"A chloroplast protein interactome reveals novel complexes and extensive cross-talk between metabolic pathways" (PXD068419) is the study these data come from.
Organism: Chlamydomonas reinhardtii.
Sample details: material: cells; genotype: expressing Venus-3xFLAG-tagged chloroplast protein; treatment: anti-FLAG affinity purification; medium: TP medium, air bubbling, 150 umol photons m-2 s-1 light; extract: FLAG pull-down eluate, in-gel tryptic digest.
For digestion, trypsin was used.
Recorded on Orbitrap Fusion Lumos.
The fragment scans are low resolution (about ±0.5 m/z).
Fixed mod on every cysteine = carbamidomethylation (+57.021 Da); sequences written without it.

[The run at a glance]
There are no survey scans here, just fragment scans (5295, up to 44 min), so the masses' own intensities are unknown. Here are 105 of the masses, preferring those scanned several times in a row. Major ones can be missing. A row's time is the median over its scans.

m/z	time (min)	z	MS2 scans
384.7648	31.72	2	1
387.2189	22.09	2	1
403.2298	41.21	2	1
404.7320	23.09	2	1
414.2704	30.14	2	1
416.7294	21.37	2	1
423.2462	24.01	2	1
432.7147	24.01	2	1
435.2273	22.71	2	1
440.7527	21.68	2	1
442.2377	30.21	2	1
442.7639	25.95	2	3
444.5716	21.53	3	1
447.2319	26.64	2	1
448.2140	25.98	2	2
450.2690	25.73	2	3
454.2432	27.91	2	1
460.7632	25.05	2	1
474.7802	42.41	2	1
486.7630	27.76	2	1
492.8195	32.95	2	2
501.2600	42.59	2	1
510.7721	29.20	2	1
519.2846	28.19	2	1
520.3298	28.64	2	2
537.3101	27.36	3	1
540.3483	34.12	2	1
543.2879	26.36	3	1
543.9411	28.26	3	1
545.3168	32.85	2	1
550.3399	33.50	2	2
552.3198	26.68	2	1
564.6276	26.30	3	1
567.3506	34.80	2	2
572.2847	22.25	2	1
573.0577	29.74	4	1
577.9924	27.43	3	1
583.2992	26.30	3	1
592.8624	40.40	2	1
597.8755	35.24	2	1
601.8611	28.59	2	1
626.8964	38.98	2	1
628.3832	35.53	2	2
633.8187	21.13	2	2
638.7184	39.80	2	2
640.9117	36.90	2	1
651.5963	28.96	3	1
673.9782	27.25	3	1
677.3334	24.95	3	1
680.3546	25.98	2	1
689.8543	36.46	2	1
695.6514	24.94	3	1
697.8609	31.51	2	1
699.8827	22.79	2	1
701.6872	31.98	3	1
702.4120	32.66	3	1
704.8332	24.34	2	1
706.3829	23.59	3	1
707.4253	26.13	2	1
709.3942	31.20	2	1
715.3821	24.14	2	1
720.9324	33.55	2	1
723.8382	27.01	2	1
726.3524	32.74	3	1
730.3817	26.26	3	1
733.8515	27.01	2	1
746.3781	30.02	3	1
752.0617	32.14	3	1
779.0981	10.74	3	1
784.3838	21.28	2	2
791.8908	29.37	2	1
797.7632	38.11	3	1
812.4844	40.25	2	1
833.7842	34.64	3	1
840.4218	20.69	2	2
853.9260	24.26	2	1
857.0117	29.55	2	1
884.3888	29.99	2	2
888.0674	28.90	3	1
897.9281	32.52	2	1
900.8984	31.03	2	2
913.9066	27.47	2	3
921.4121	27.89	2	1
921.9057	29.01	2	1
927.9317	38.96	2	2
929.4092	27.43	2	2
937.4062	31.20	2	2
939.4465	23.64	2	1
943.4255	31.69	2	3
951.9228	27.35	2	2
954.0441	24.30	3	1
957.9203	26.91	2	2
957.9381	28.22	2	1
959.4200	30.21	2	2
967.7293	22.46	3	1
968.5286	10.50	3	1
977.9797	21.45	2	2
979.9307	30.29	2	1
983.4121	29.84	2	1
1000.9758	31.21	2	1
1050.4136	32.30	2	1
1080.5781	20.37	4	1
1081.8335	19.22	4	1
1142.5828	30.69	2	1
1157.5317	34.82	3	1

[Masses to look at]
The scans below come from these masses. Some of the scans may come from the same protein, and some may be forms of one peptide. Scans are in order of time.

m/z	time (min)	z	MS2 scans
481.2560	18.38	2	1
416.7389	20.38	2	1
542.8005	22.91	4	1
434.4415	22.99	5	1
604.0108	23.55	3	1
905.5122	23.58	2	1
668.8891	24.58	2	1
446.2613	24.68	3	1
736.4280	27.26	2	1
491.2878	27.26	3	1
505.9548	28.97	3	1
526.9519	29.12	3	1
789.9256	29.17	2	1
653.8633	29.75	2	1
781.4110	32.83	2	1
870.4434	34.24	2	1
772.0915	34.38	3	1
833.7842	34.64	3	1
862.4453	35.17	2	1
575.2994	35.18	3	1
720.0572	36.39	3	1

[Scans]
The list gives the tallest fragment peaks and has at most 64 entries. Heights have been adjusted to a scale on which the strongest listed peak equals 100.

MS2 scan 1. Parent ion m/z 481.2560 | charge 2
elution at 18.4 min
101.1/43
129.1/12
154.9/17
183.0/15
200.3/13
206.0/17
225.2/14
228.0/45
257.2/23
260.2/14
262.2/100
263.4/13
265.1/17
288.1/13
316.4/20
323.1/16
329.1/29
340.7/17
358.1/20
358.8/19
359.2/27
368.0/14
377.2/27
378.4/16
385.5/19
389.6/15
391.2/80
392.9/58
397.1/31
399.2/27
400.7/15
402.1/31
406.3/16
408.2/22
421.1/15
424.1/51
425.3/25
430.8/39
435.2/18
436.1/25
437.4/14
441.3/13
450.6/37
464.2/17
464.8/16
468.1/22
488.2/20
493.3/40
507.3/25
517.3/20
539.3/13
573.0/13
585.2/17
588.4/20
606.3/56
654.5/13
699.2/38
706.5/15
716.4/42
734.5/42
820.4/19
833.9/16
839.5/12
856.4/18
Best hit: GAVQTKDSR (prob. 95%)
Protein: ATP synthase subunit alpha, chloroplastic (atpA, P26526)
Fragment assignments: 101.1 -> a2 | 129.1 -> b2 | 200.3 -> a3 | 228.0 -> b3 | 262.2 -> y2 | 368.0 -> y6(2+) | 377.2 -> y3 | 585.2 -> b6 | 588.4 -> y5-H2O | 606.3 -> y5 | 734.5 -> y6

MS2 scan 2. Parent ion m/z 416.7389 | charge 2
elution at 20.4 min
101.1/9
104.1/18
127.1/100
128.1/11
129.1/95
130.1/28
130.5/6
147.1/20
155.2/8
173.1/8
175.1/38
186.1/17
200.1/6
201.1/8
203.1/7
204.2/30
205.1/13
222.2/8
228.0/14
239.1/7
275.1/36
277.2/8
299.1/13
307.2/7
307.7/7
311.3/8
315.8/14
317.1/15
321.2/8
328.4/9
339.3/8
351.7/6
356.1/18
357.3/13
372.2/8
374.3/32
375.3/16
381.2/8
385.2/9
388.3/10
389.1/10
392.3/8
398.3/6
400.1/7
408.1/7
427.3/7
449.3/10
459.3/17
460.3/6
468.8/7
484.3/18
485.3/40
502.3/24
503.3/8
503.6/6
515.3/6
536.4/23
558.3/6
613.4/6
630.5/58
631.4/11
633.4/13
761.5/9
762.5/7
Best hit: AMKQVAGK (prob. 99%)
Protein: ATP synthase subunit alpha, chloroplastic (atpA, P26526)
Fragment assignments: 104.1 -> Imm-M | 129.1 -> y1-H2O | 147.1 -> y1 | 175.1 -> a2 | 186.1 -> y2-H2O or b2-NH3 | 203.1 -> b2 | 204.2 -> y2 | 275.1 -> y3 | 374.3 -> y4 | 381.2 -> y7(2+) | 459.3 -> b4 | 460.3 -> b4 isotope | 485.3 -> y5-NH3 | 502.3 -> y5 | 503.3 -> y5 isotope | 558.3 -> b5 | 613.4 -> y6-NH3 | 630.5 -> y6 | 631.4 -> y6 isotope | 761.5 -> y7

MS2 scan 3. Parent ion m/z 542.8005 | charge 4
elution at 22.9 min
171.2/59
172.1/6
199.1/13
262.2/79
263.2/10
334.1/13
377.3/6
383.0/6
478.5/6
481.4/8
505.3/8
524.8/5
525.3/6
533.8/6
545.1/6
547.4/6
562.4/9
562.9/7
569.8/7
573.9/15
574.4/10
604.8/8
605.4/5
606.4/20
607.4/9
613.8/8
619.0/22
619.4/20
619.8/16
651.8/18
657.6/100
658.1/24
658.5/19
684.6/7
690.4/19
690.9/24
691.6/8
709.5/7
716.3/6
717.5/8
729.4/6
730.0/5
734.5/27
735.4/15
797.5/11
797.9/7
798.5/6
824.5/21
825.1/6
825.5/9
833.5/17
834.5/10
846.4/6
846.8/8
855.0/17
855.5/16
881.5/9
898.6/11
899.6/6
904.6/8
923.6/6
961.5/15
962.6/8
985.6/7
Against scan 1, this peptide measures about 1206.68 Da heavier. The peaks in common include scan 1's y2, y3, y5 and y6.
Best hit: VVDGLARPVDGKGAVQTKDSR (prob. 99%)
Protein: ATP synthase subunit alpha, chloroplastic (atpA, P26526)
Fragment assignments: 171.2 -> a2 | 199.1 -> b2 | 262.2 -> y2 | 377.3 -> y3 | 505.3 -> y4 | 562.4 -> y16(3+) | 573.9 -> y11(2+) | 606.4 -> y5 | 607.4 -> y5 isotope | 657.6 -> y19(3+) | 716.3 -> y6-H2O | 729.4 -> y14(2+) | 734.5 -> y6 | 735.4 -> y6 isotope | 833.5 -> y7 | 834.5 -> y7 isotope | 904.6 -> y8 | 961.5 -> y9 | 962.6 -> y9 isotope | 985.6 -> y19(2+)

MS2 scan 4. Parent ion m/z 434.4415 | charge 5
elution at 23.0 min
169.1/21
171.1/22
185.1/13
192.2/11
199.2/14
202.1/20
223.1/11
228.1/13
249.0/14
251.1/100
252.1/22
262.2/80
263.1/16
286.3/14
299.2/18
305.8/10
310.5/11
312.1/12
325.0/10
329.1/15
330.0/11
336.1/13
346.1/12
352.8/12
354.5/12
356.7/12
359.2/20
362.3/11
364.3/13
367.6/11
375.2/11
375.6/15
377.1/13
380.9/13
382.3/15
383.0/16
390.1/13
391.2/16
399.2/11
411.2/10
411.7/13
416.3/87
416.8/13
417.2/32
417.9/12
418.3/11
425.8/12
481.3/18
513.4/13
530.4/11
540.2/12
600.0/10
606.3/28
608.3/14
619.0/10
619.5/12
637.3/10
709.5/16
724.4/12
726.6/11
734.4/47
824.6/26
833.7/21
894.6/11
Same neutral mass as scan 3, at another charge and at about the same time. The peaks in common include that scan's b2, y2, y3, y5 and y6.
Best hit: VVDGLARPVDGKGAVQTKDSR (prob. 99%)
Protein: ATP synthase subunit alpha, chloroplastic (atpA, P26526)
Fragment assignments: 171.1 -> a2 | 199.2 -> b2 | 262.2 -> y2 | 377.1 -> y3 | 606.3 -> y5 | 734.4 -> y6

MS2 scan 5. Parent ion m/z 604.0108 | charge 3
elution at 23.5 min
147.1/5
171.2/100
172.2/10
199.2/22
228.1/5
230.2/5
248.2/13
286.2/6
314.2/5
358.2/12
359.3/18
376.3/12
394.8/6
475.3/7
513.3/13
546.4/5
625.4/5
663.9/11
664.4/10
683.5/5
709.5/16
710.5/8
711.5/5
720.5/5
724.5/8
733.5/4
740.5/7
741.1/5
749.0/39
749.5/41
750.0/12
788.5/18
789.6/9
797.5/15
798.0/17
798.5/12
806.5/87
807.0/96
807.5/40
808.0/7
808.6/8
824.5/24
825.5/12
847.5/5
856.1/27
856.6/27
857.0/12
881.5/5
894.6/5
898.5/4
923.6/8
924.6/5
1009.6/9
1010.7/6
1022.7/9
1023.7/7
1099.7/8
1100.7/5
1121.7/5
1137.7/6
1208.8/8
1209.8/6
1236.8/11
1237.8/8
Relative to scan 4, the neutral mass is about 358.16 Da lighter. Recurring here: scan 4's b2. Moved by the same mass: that scan's y5 to 248.2 (y2 here), y6 to 376.3 (y3 here).
Best hit: VVDGLARPVDGKGAVQTK (prob. 99%)
Protein: ATP synthase subunit alpha, chloroplastic (atpA, P26526)
Fragment assignments: 147.1 -> y1 | 171.2 -> a2 | 199.2 -> b2 | 230.2 -> y2-H2O | 248.2 -> y2 | 286.2 -> a3 | 314.2 -> b3 | 358.2 -> y3-H2O | 359.3 -> y3-NH3 | 376.3 -> y3 | 394.8 -> y8(2+) | 475.3 -> y4 | 546.4 -> y5 | 663.9 -> y13(2+) | 683.5 -> a7 | 720.5 -> y14(2+) | 749.0 -> y15(2+) | 788.5 -> y8 | 789.6 -> y8 isotope | 797.5 -> y16-H2O(2+) | 806.5 -> y16(2+) | 856.1 -> y17(2+) | 1022.7 -> b10 | 1023.7 -> b10 isotope | 1099.7 -> y11 | 1100.7 -> y11 isotope

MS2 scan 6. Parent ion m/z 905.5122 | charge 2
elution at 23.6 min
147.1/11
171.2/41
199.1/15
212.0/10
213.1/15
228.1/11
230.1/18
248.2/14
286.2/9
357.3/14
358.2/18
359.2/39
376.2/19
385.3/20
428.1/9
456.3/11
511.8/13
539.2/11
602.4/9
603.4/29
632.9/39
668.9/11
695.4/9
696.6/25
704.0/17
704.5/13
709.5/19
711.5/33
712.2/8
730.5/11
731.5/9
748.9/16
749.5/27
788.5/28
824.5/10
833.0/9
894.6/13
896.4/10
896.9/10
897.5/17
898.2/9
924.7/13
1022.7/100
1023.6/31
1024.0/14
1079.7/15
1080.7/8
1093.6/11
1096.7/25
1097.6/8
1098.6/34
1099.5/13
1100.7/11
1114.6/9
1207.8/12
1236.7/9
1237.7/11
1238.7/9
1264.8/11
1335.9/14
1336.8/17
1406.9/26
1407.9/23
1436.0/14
Same neutral mass as scan 5, at another charge and at about the same time. Recurring here: scan 5's b2, b10, y1, y2, y3, y8 and y15(2+).
Best hit: VVDGLARPVDGKGAVQTK (prob. 99%)
Protein: ATP synthase subunit alpha, chloroplastic (atpA, P26526)
Fragment assignments: 147.1 -> y1 | 171.2 -> a2 | 199.1 -> b2 | 248.2 -> y2 | 286.2 -> a3 | 359.2 -> y3-NH3 | 376.2 -> y3 | 456.3 -> a5 | 511.8 -> b10(2+) | 603.4 -> y6 | 632.9 -> b13(2+) | 711.5 -> b7 | 731.5 -> y7 | 748.9 -> y15(2+) | 788.5 -> y8 | 896.4 -> precursor-H2O(2+) | 1022.7 -> b10 | 1023.6 -> b10 isotope | 1079.7 -> b11 | 1080.7 -> b11 isotope | 1207.8 -> b12 | 1236.7 -> a13 | 1237.7 -> y12-H2O | 1264.8 -> b13

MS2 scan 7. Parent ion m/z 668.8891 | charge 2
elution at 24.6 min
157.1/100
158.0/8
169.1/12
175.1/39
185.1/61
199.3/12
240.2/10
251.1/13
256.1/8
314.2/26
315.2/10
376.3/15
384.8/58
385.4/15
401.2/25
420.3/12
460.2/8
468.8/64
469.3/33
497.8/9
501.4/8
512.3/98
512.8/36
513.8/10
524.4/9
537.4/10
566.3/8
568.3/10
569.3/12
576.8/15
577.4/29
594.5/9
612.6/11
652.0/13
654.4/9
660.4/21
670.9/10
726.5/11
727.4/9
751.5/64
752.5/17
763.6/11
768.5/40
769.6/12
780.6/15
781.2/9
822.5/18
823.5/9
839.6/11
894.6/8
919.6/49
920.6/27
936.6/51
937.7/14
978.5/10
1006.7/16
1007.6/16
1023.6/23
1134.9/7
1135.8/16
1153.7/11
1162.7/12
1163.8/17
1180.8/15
Best hit: AIESPAPGIVARR (prob. 99%)
Protein: ATP synthase subunit alpha, chloroplastic (atpA, P26526)
Fragment assignments: 157.1 -> a2 | 175.1 -> y1 | 185.1 -> b2 | 314.2 -> b3 | 384.8 -> y7(2+) | 401.2 -> b4 | 420.3 -> y8(2+) | 468.8 -> y9(2+) | 501.4 -> y4 | 512.3 -> y10(2+) | 569.3 -> b6 | 576.8 -> y11(2+) | 654.4 -> y6-NH3 | 751.5 -> y7-NH3 | 752.5 -> y7-NH3 isotope | 768.5 -> y7 | 769.6 -> y7 isotope | 822.5 -> y8-NH3 | 823.5 -> y8-NH3 isotope | 839.6 -> y8 | 919.6 -> y9-NH3 | 920.6 -> y9-NH3 isotope | 936.6 -> y9 | 937.7 -> y9 isotope | 978.5 -> a11 | 1006.7 -> b11 or y10-NH3 | 1023.6 -> y10 | 1162.7 -> b12

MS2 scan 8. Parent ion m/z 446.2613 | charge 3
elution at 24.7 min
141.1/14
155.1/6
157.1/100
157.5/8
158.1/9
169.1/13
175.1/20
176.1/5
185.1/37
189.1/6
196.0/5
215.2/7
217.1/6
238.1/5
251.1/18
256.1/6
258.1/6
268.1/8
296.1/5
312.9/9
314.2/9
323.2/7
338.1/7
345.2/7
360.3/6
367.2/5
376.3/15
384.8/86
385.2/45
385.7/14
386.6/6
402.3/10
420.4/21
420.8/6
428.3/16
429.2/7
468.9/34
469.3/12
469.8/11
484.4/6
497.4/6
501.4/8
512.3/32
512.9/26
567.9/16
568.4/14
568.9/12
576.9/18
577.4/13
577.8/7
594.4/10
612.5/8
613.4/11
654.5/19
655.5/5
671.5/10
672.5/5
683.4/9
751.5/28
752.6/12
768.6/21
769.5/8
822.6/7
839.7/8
The same neutral mass as scan 7, at another charge and at about the same time. The peaks in common include that scan's y4, y7, y7(2+), y8, y8(2+), y9(2+), y10(2+) and y11(2+).
Best hit: AIESPAPGIVARR (prob. 99%)
Protein: ATP synthase subunit alpha, chloroplastic (atpA, P26526)
Fragment assignments: 157.1 -> a2 or y1-H2O | 175.1 -> y1 | 185.1 -> b2 | 296.1 -> b3-H2O | 314.2 -> b3 | 384.8 -> y7(2+) | 402.3 -> y3 | 420.4 -> y8(2+) | 468.9 -> y9(2+) | 484.4 -> y4-NH3 | 501.4 -> y4 | 512.3 -> y10(2+) | 576.9 -> y11(2+) | 671.5 -> y6 | 672.5 -> y6 isotope | 768.6 -> y7 | 769.5 -> y7 isotope | 839.7 -> y8

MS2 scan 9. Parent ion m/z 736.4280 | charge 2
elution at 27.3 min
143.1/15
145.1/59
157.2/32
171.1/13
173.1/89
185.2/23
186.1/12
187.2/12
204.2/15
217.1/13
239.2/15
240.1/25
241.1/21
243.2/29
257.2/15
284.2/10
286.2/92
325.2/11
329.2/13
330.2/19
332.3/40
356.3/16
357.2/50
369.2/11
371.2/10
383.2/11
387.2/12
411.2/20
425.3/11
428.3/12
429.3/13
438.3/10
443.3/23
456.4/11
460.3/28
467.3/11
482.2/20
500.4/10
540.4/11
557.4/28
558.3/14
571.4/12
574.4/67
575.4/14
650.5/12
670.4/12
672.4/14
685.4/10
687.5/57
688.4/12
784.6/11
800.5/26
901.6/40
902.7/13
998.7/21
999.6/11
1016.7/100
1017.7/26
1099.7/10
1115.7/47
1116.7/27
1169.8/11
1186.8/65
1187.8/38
Best hit: TAIAVDTILNQKGK (prob. 99%)
Protein: ATP synthase subunit alpha, chloroplastic (atpA, P26526)
Fragment assignments: 145.1 -> a2 | 173.1 -> b2 | 204.2 -> y2 | 286.2 -> b3 | 329.2 -> a4 | 332.3 -> y3 | 357.2 -> b4 | 428.3 -> a5 | 438.3 -> b5-H2O | 443.3 -> y4-NH3 | 456.4 -> b5 | 460.3 -> y4 | 557.4 -> y5-NH3 | 558.3 -> y5-NH3 isotope | 571.4 -> b6 | 574.4 -> y5 | 575.4 -> y5 isotope | 650.5 -> y12(2+) | 670.4 -> y6-NH3 | 672.4 -> b7 | 687.5 -> y6 | 688.4 -> y6 isotope | 800.5 -> y7 | 901.6 -> y8 | 902.7 -> y8 isotope | 1016.7 -> y9 | 1017.7 -> y9 isotope | 1115.7 -> y10 | 1116.7 -> y10 isotope | 1186.8 -> y11 | 1187.8 -> y11 isotope

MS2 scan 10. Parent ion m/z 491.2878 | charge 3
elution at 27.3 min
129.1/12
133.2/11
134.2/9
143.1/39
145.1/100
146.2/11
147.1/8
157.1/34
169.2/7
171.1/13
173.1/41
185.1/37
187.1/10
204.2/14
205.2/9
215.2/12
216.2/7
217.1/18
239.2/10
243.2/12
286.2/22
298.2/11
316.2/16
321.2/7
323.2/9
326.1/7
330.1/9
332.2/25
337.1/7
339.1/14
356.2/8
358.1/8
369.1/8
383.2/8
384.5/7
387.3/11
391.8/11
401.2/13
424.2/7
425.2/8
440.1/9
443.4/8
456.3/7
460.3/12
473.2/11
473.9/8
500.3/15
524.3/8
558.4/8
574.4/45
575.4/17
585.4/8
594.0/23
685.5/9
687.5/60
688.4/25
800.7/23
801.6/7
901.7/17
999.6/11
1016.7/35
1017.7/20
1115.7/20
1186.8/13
The same neutral mass as scan 9, in a different charge state and at about the same time. Shared peaks include scan 9's y4, y5, y6, y7, y8, y9, y10 and y11.
Best hit: TAIAVDTILNQKGK (prob. 99%)
Protein: ATP synthase subunit alpha, chloroplastic (atpA, P26526)
Fragment assignments: 129.1 -> y1-H2O | 145.1 -> a2 | 173.1 -> b2 | 187.1 -> y2-NH3 | 204.2 -> y2 | 286.2 -> b3 | 332.2 -> y3 | 401.2 -> y7(2+) | 456.3 -> b5 | 460.3 -> y4 | 558.4 -> y10(2+) | 574.4 -> y5 | 575.4 -> y5 isotope | 594.0 -> y11(2+) | 687.5 -> y6 | 688.4 -> y6 isotope | 800.7 -> y7 | 801.6 -> y7 isotope | 901.7 -> y8 | 1016.7 -> y9 | 1017.7 -> y9 isotope | 1115.7 -> y10 | 1186.8 -> y11

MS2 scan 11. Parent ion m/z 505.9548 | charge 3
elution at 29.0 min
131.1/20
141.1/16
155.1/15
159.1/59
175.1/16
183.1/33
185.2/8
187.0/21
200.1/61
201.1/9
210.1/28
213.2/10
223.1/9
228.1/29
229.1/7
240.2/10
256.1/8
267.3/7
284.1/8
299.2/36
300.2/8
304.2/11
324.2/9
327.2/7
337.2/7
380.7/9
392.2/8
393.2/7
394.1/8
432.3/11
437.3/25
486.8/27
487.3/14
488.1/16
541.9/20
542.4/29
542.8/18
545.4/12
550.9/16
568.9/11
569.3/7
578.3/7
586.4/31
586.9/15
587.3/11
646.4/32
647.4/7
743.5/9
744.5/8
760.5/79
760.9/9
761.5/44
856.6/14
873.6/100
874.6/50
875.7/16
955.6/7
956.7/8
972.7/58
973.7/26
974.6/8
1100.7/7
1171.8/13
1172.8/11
Best hit: ASSVAQVLNTLKER (prob. 99%)
Protein: ATP synthase subunit alpha, chloroplastic (atpA, P26526)
Fragment assignments: 131.1 -> a2 | 141.1 -> b2-H2O | 159.1 -> b2 | 175.1 -> y1 | 228.1 -> b3-H2O | 304.2 -> y2 | 327.2 -> b4-H2O | 380.7 -> y6(2+) | 432.3 -> y3 | 437.3 -> y7(2+) | 487.3 -> y8(2+) | 541.9 -> y9-H2O(2+) | 545.4 -> y4 | 550.9 -> y9(2+) | 586.4 -> y10(2+) | 646.4 -> y5 | 647.4 -> y5 isotope | 743.5 -> y6-NH3 | 760.5 -> y6 | 873.6 -> y7 | 874.6 -> y7 isotope | 955.6 -> y8-NH3 | 972.7 -> y8 | 973.7 -> y8 isotope | 1100.7 -> y9 | 1171.8 -> y10 | 1172.8 -> y10 isotope

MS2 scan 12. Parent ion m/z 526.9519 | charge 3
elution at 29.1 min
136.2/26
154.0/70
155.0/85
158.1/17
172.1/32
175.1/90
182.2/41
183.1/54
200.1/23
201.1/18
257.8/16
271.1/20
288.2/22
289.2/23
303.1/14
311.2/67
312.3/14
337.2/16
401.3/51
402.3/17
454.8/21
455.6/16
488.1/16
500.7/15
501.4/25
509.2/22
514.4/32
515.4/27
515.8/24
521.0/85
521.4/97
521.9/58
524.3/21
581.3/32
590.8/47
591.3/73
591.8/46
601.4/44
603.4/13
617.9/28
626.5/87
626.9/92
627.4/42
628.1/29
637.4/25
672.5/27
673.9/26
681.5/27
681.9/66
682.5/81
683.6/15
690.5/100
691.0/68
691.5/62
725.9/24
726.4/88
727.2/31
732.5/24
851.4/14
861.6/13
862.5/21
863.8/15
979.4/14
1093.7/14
Best hit: QAQAYREMSLLLR (prob. 99%)
Protein: ATP synthase subunit alpha, chloroplastic (atpA, P26526)
Fragment assignments: 136.2 -> Imm-Y | 158.1 -> y1-NH3 | 172.1 -> a2 | 175.1 -> y1 | 200.1 -> b2 | 257.8 -> y4(2+) | 288.2 -> y2 | 401.3 -> y3 | 402.3 -> y3 isotope | 509.2 -> y8(2+) | 514.4 -> y4 | 521.4 -> precursor-H2O(3+) | 524.3 -> b9-H2O(2+) | 591.3 -> y9(2+) | 601.4 -> y5 | 626.5 -> y10(2+) | 637.4 -> b11-H2O(2+) | 681.5 -> y11-H2O(2+) | 690.5 -> y11(2+) | 725.9 -> y12(2+) | 732.5 -> y6 | 861.6 -> y7

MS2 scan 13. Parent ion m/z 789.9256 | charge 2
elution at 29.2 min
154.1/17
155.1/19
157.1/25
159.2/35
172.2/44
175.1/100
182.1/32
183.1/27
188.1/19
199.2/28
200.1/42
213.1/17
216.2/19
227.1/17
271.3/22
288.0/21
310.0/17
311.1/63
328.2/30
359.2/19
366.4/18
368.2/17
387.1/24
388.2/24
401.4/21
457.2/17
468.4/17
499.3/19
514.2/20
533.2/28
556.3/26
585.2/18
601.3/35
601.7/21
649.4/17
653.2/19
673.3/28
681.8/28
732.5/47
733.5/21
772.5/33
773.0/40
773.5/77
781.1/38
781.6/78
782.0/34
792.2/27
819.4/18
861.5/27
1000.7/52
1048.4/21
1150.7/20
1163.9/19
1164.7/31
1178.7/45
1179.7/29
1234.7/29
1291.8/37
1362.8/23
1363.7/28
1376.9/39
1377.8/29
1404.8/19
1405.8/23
The same neutral mass as scan 12, at another charge and at about the same time. Recurring here: that scan's b2, y1, y3, y5, y6 and y7.
Best hit: QAQAYREMSLLLR (prob. 99%)
Protein: ATP synthase subunit alpha, chloroplastic (atpA, P26526)
Fragment assignments: 157.1 -> y1-H2O | 172.2 -> a2 | 175.1 -> y1 | 182.1 -> b2-H2O | 200.1 -> b2 | 271.3 -> y2-NH3 | 311.1 -> b3-NH3 | 328.2 -> b3 | 401.4 -> y3 | 601.3 -> y5 | 732.5 -> y6 | 733.5 -> y6 isotope | 781.1 -> precursor-H2O(2+) | 861.5 -> y7 | 1048.4 -> b9-NH3 | 1178.7 -> b10 | 1179.7 -> b10 isotope | 1234.7 -> y10-NH3 | 1291.8 -> b11 | 1362.8 -> y11-NH3 | 1404.8 -> b12

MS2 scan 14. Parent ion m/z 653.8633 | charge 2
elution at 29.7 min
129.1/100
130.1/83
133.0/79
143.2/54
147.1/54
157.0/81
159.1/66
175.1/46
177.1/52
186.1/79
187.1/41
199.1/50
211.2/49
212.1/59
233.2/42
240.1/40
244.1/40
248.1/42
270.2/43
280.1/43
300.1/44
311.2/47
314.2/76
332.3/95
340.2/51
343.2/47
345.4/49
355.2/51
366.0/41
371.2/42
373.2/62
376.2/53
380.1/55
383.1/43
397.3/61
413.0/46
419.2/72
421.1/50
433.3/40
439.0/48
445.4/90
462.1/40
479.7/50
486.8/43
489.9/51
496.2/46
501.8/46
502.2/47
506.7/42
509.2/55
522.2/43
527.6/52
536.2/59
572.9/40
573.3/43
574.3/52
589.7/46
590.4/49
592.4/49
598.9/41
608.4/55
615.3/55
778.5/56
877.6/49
Best hit: GVICVYVAIGQK (prob. 95%)
Protein: ATP synthase subunit alpha, chloroplastic (atpA, P26526)
Fragment assignments: 129.1 -> a2 or y1-H2O | 147.1 -> y1 | 157.0 -> b2 | 270.2 -> b3 | 332.3 -> y3 | 445.4 -> y4 | 615.3 -> y6 | 778.5 -> y7 | 877.6 -> y8

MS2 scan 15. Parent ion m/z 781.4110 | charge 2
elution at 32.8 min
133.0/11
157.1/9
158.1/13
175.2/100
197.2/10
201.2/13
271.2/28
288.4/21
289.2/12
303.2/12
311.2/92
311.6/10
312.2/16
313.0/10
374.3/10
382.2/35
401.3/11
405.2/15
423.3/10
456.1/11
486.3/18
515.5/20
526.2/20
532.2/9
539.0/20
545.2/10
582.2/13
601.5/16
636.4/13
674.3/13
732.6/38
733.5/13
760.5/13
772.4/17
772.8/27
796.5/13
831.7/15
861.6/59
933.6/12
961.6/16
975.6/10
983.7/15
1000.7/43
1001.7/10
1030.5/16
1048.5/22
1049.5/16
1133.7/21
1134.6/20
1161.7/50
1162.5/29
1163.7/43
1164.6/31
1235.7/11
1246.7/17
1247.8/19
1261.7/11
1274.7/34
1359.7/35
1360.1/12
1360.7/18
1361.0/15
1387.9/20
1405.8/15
Compared with scan 12, the neutral mass is about 17.03 Da lighter. Shared peaks include that scan's y1, y2, y3, y5, y6 and y7.
Best hit: [Gln->pyro-Glu]-QAQAYREMSLLLR (prob. 99%)
Protein: ATP synthase subunit alpha, chloroplastic (atpA, P26526)
Fragment assignments: 157.1 -> y1-H2O | 158.1 -> y1-NH3 | 175.2 -> y1 | 288.4 -> y2 | 311.2 -> b3 | 382.2 -> b4 | 401.3 -> y3 | 545.2 -> b5 | 601.5 -> y5 | 732.6 -> y6 | 733.5 -> y6 isotope | 772.8 -> precursor-H2O(2+) | 861.6 -> y7 | 961.6 -> b8 | 1000.7 -> y8-NH3 | 1001.7 -> y8-NH3 isotope | 1030.5 -> b9-H2O | 1048.5 -> b9 | 1049.5 -> b9 isotope | 1161.7 -> b10 | 1162.5 -> b10 isotope | 1163.7 -> y9-NH3 | 1164.6 -> y9-NH3 isotope | 1274.7 -> b11 | 1387.9 -> b12

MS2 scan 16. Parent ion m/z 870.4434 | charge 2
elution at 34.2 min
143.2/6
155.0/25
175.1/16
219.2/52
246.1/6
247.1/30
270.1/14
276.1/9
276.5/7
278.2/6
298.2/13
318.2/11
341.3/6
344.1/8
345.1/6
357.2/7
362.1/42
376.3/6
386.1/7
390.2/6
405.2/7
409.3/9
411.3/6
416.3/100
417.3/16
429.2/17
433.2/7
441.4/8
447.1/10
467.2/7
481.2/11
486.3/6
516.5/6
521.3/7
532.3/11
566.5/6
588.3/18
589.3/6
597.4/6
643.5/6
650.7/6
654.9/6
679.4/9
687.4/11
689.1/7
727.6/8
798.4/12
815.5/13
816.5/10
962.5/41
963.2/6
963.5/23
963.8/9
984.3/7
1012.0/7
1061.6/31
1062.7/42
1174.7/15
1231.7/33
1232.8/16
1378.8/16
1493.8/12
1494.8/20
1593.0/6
Best hit: M[Oxidation]VDFGIVFQVGDGIAR (prob. 99%)
Protein: ATP synthase subunit alpha, chloroplastic (atpA, P26526)
Fragment assignments: 175.1 -> y1 | 219.2 -> a2 | 246.1 -> y2 | 247.1 -> b2 | 341.3 -> y3-H2O | 344.1 -> b3-H2O | 362.1 -> b3 | 416.3 -> y4 | 417.3 -> y4 isotope | 481.2 -> a4 | 588.3 -> y6 | 589.3 -> y6 isotope | 679.4 -> b6 | 687.4 -> y7 | 798.4 -> y8-NH3 | 815.5 -> y8 | 962.5 -> y9 | 1061.6 -> y10 | 1174.7 -> y11 | 1231.7 -> y12 | 1232.8 -> y12 isotope | 1378.8 -> y13 | 1493.8 -> y14 | 1494.8 -> b14 | 1593.0 -> y15

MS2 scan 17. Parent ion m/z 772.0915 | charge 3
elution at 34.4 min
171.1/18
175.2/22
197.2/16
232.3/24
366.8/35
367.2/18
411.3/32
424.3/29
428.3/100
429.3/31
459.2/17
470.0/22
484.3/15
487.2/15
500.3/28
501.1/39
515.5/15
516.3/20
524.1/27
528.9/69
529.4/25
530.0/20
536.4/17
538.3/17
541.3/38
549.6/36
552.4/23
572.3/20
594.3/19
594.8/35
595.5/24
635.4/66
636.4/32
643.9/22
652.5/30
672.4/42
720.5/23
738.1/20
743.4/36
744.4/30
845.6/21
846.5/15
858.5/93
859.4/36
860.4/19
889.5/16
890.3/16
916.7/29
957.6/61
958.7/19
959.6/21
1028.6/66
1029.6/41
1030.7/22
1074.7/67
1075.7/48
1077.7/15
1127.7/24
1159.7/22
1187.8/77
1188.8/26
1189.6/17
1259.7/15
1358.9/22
Best hit: RSVYEPLATGLVAVDAMIPVGR (prob. 99%)
Protein: ATP synthase subunit alpha, chloroplastic (atpA, P26526)
Fragment assignments: 175.2 -> y1 | 232.3 -> y2 | 366.8 -> b6(2+) | 411.3 -> y4-NH3 | 428.3 -> y4 | 429.3 -> y4 isotope | 541.3 -> y5 | 594.8 -> b11(2+) | 635.4 -> b5 | 636.4 -> b5 isotope | 643.9 -> b12(2+) | 672.4 -> y6 | 743.4 -> y7 | 845.6 -> b7 | 846.5 -> b7 isotope | 858.5 -> y8 | 859.4 -> y8 isotope | 916.7 -> b8 | 957.6 -> y9 | 958.7 -> y9 isotope | 1028.6 -> y10 | 1029.6 -> y10 isotope | 1074.7 -> b10 | 1075.7 -> b10 isotope | 1127.7 -> y11 | 1187.8 -> b11 | 1188.8 -> b11 isotope

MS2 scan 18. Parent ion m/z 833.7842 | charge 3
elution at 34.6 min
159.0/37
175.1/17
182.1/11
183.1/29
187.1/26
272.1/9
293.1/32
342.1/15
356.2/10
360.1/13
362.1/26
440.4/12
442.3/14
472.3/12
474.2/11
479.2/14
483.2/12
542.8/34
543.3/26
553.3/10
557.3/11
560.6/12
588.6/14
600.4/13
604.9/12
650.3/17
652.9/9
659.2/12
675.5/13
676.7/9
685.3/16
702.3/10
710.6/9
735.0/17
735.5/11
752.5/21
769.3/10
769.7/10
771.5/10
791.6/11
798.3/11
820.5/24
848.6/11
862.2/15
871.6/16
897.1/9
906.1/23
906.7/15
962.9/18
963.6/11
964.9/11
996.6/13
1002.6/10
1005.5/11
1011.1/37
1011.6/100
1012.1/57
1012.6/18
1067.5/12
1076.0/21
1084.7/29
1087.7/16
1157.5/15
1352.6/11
Best hit: SVYEPLATGLVAVDAMIPVGRGQR (prob. 99%)
Protein: ATP synthase subunit alpha, chloroplastic (atpA, P26526)
Fragment assignments: 159.0 -> a2 | 175.1 -> y1 | 187.1 -> b2 | 342.1 -> y3-H2O | 360.1 -> y3 | 479.2 -> b4 | 542.8 -> y10(2+) | 600.4 -> y11(2+) | 685.3 -> y13(2+) | 735.0 -> y14(2+) or b15-H2O(2+) | 769.3 -> y7 | 791.6 -> y15(2+) | 906.1 -> y18(2+) | 962.9 -> y19(2+) | 1011.6 -> y20(2+) | 1076.0 -> y21(2+) | 1084.7 -> y10 | 1157.5 -> y22(2+)

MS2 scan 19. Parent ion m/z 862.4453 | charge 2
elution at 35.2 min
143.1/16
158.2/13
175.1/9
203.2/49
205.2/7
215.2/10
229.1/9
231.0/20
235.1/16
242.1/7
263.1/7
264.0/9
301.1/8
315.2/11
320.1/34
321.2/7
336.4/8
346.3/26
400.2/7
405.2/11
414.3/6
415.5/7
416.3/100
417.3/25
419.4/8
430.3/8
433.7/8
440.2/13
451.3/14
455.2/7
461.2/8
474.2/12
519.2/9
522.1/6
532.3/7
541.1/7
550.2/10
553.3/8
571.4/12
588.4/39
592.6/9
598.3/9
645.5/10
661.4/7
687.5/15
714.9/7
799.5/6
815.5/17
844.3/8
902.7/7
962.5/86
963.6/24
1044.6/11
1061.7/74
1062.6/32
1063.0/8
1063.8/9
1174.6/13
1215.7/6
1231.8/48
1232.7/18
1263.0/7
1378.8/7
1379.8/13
Against scan 16, the neutral mass is about 16.00 Da lighter. Shared peaks include that scan's y6, y7, y8, y9, y10, y11, y12 and y13. Shifted by that mass: scan 16's b2 to 231.0, b3 to 346.3.
Best hit: MVDFGIVFQVGDGIAR (prob. 99%)
Protein: ATP synthase subunit alpha, chloroplastic (atpA, P26526)
Fragment assignments: 158.2 -> y1-NH3 | 175.1 -> y1 | 203.2 -> a2 | 231.0 -> b2 | 346.3 -> b3 | 416.3 -> y4 | 417.3 -> y4 isotope | 532.3 -> b5-H2O | 550.2 -> b5 | 571.4 -> y6-NH3 | 588.4 -> y6 | 645.5 -> b6-H2O | 687.5 -> y7 | 815.5 -> y8 | 962.5 -> y9 | 963.6 -> y9 isotope | 1044.6 -> y10-NH3 | 1061.7 -> y10 | 1062.6 -> y10 isotope | 1174.6 -> y11 | 1231.8 -> y12 | 1232.7 -> y12 isotope | 1378.8 -> y13

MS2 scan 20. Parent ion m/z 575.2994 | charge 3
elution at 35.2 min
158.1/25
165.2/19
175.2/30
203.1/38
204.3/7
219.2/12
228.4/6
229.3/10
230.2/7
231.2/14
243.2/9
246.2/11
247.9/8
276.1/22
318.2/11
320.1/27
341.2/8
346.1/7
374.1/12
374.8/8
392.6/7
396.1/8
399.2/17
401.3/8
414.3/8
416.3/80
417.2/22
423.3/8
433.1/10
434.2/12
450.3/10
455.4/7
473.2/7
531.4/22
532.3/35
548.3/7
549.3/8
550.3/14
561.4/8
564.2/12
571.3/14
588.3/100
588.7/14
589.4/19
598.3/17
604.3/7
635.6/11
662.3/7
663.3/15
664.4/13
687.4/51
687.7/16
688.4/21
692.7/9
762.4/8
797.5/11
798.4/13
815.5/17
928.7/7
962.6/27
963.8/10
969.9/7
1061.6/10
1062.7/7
Same neutral mass as scan 19, at another charge and at about the same time. Shared peaks include scan 19's b5, y1, y4, y6, y7, y8, y9 and y10.
Best hit: MVDFGIVFQVGDGIAR (prob. 99%)
Protein: ATP synthase subunit alpha, chloroplastic (atpA, P26526)
Fragment assignments: 175.2 -> y1 | 203.1 -> a2 | 231.2 -> b2 | 246.2 -> y2 | 318.2 -> a3 | 346.1 -> b3 | 399.2 -> y4-NH3 or y8-H2O(2+) | 416.3 -> y4 | 417.2 -> y4 isotope | 455.4 -> b8(2+) | 531.4 -> y5 | 532.3 -> b5-H2O | 550.3 -> b5 | 588.3 -> y6 | 663.3 -> b6 | 687.4 -> y7 | 762.4 -> b7 | 798.4 -> y8-NH3 | 815.5 -> y8 | 962.6 -> y9 | 1061.6 -> y10 | 1062.7 -> y10 isotope

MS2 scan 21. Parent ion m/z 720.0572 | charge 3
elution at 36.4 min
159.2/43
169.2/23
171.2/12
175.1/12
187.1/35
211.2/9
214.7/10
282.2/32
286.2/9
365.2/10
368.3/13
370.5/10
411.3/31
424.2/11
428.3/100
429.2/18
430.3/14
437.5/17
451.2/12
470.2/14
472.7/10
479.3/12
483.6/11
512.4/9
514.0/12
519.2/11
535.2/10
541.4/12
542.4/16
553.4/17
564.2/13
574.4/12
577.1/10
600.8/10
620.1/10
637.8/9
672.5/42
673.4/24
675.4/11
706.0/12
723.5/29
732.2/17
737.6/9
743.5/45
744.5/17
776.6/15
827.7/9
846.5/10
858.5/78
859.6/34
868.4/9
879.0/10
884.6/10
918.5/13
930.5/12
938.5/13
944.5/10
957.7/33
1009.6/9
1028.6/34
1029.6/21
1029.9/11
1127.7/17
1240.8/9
Compared with scan 17, the neutral mass is about 156.10 Da lighter. Recurring here: scan 17's y4, y5, y6, y7, y8, y9, y10 and y11. Shifted by that mass: that scan's b10 to 918.5 (b9 here).
Best hit: SVYEPLATGLVAVDAMIPVGR (prob. 99%)
Protein: ATP synthase subunit alpha, chloroplastic (atpA, P26526)
Fragment assignments: 159.2 -> a2 | 169.2 -> b2-H2O | 175.1 -> y1 | 187.1 -> b2 | 214.7 -> y4(2+) | 411.3 -> y4-NH3 | 428.3 -> y4 | 429.2 -> y4 isotope | 479.3 -> b4 or y9(2+) | 541.4 -> y5 | 672.5 -> y6 | 673.4 -> y6 isotope | 743.5 -> y7 | 744.5 -> y7 isotope | 858.5 -> y8 | 859.6 -> y8 isotope | 918.5 -> b9 | 957.7 -> y9 | 1028.6 -> y10 | 1029.6 -> y10 isotope | 1127.7 -> y11 | 1240.8 -> y12

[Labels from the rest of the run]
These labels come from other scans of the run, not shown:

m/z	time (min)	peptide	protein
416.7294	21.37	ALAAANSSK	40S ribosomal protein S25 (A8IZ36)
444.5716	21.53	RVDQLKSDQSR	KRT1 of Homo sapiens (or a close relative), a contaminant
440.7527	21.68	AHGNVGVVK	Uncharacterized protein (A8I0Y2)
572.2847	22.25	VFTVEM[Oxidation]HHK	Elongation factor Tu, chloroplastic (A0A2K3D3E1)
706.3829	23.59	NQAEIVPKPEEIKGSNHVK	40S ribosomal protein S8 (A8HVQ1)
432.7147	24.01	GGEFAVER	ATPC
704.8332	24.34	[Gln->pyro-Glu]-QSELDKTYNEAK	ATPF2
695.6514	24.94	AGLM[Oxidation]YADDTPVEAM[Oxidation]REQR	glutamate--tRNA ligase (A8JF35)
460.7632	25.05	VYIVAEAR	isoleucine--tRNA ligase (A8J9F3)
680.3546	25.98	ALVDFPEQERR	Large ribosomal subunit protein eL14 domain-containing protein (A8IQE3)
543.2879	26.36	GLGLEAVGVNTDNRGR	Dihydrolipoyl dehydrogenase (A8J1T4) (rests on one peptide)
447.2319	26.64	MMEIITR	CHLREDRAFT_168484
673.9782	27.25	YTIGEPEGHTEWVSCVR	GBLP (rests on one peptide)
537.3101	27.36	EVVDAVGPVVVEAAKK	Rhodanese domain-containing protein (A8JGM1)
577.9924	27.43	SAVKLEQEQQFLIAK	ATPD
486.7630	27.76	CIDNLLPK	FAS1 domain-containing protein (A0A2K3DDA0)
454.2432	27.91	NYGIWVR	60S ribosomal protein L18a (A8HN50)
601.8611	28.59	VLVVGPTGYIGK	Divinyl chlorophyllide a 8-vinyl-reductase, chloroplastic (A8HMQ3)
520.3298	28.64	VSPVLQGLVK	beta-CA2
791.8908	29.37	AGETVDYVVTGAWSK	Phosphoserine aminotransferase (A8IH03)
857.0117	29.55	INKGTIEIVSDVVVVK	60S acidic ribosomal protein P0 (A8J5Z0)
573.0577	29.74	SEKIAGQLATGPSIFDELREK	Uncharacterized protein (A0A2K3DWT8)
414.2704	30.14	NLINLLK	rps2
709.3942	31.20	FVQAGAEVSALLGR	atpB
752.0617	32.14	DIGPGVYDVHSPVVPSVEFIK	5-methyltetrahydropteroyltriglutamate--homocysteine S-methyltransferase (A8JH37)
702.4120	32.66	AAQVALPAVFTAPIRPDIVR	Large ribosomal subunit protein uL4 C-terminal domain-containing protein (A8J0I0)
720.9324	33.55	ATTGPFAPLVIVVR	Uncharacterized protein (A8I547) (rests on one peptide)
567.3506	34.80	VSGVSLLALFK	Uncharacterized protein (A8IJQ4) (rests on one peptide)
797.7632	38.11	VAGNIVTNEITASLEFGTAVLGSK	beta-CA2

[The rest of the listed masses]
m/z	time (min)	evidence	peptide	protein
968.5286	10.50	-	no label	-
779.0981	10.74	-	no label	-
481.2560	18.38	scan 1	GAVQTKDSR	atpA
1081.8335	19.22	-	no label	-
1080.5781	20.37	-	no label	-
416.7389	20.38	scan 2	AMKQVAGK	atpA
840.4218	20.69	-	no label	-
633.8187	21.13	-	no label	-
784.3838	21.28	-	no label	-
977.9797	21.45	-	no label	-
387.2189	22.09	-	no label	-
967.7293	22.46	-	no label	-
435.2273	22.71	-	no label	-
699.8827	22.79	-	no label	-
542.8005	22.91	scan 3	VVDGLARPVDGKGAVQTKDSR	atpA
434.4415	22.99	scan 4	VVDGLARPVDGKGAVQTKDSR	atpA
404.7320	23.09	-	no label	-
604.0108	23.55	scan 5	VVDGLARPVDGKGAVQTK	atpA
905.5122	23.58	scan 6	VVDGLARPVDGKGAVQTK	atpA
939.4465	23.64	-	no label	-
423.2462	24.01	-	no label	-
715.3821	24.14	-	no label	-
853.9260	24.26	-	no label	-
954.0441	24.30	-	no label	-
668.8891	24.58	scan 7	AIESPAPGIVARR	atpA
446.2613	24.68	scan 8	AIESPAPGIVARR	atpA
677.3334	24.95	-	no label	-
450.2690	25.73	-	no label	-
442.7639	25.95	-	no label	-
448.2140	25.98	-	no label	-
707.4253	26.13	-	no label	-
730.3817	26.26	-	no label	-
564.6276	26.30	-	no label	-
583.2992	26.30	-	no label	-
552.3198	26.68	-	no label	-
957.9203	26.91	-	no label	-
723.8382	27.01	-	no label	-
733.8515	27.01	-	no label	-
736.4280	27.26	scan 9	TAIAVDTILNQKGK	atpA
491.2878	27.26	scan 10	TAIAVDTILNQKGK	atpA
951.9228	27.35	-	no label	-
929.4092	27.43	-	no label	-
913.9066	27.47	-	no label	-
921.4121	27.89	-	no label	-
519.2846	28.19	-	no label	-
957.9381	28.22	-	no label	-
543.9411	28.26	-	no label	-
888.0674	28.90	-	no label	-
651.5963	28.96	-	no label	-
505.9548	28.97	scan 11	ASSVAQVLNTLKER	atpA
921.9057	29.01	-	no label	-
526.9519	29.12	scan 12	QAQAYREMSLLLR	atpA
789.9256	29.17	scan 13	QAQAYREMSLLLR	atpA
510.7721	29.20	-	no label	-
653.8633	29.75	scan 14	GVICVYVAIGQK	atpA
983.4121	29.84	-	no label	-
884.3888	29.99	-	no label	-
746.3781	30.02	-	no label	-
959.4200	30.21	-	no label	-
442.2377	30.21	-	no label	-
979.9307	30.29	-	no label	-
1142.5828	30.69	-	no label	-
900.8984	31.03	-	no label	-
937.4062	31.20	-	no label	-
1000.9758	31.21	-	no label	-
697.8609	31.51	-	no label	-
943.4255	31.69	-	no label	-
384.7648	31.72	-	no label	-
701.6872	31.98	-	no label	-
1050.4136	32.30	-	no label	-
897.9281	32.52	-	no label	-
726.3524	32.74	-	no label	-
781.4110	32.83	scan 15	[Gln->pyro-Glu]-QAQAYREMSLLLR	atpA
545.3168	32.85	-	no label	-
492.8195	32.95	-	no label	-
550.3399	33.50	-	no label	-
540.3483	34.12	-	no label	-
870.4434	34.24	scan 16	M[Oxidation]VDFGIVFQVGDGIAR	atpA
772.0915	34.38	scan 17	RSVYEPLATGLVAVDAMIPVGR	atpA
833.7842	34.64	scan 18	SVYEPLATGLVAVDAMIPVGRGQR	atpA
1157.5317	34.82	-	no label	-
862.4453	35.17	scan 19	MVDFGIVFQVGDGIAR	atpA
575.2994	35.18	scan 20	MVDFGIVFQVGDGIAR	atpA
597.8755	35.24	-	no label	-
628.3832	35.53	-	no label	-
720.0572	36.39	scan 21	SVYEPLATGLVAVDAMIPVGR	atpA
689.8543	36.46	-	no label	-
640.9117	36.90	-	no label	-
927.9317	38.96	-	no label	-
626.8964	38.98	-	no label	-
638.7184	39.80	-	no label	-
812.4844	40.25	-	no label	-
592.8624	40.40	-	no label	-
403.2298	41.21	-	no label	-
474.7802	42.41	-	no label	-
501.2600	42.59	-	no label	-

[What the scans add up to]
- Scans 1, 2, 3, 4, 5, 6, 7, 8, 9, 10, 11, 12, 13, 14, 15, 16, 17, 18, 19, 20 and 21: 13 peptides of ATP synthase subunit alpha, chloroplastic (atpA, P26526). These scans cover residues 26-41, 108-165, 177-216, 267-279 and 375-382 of its 508 residues.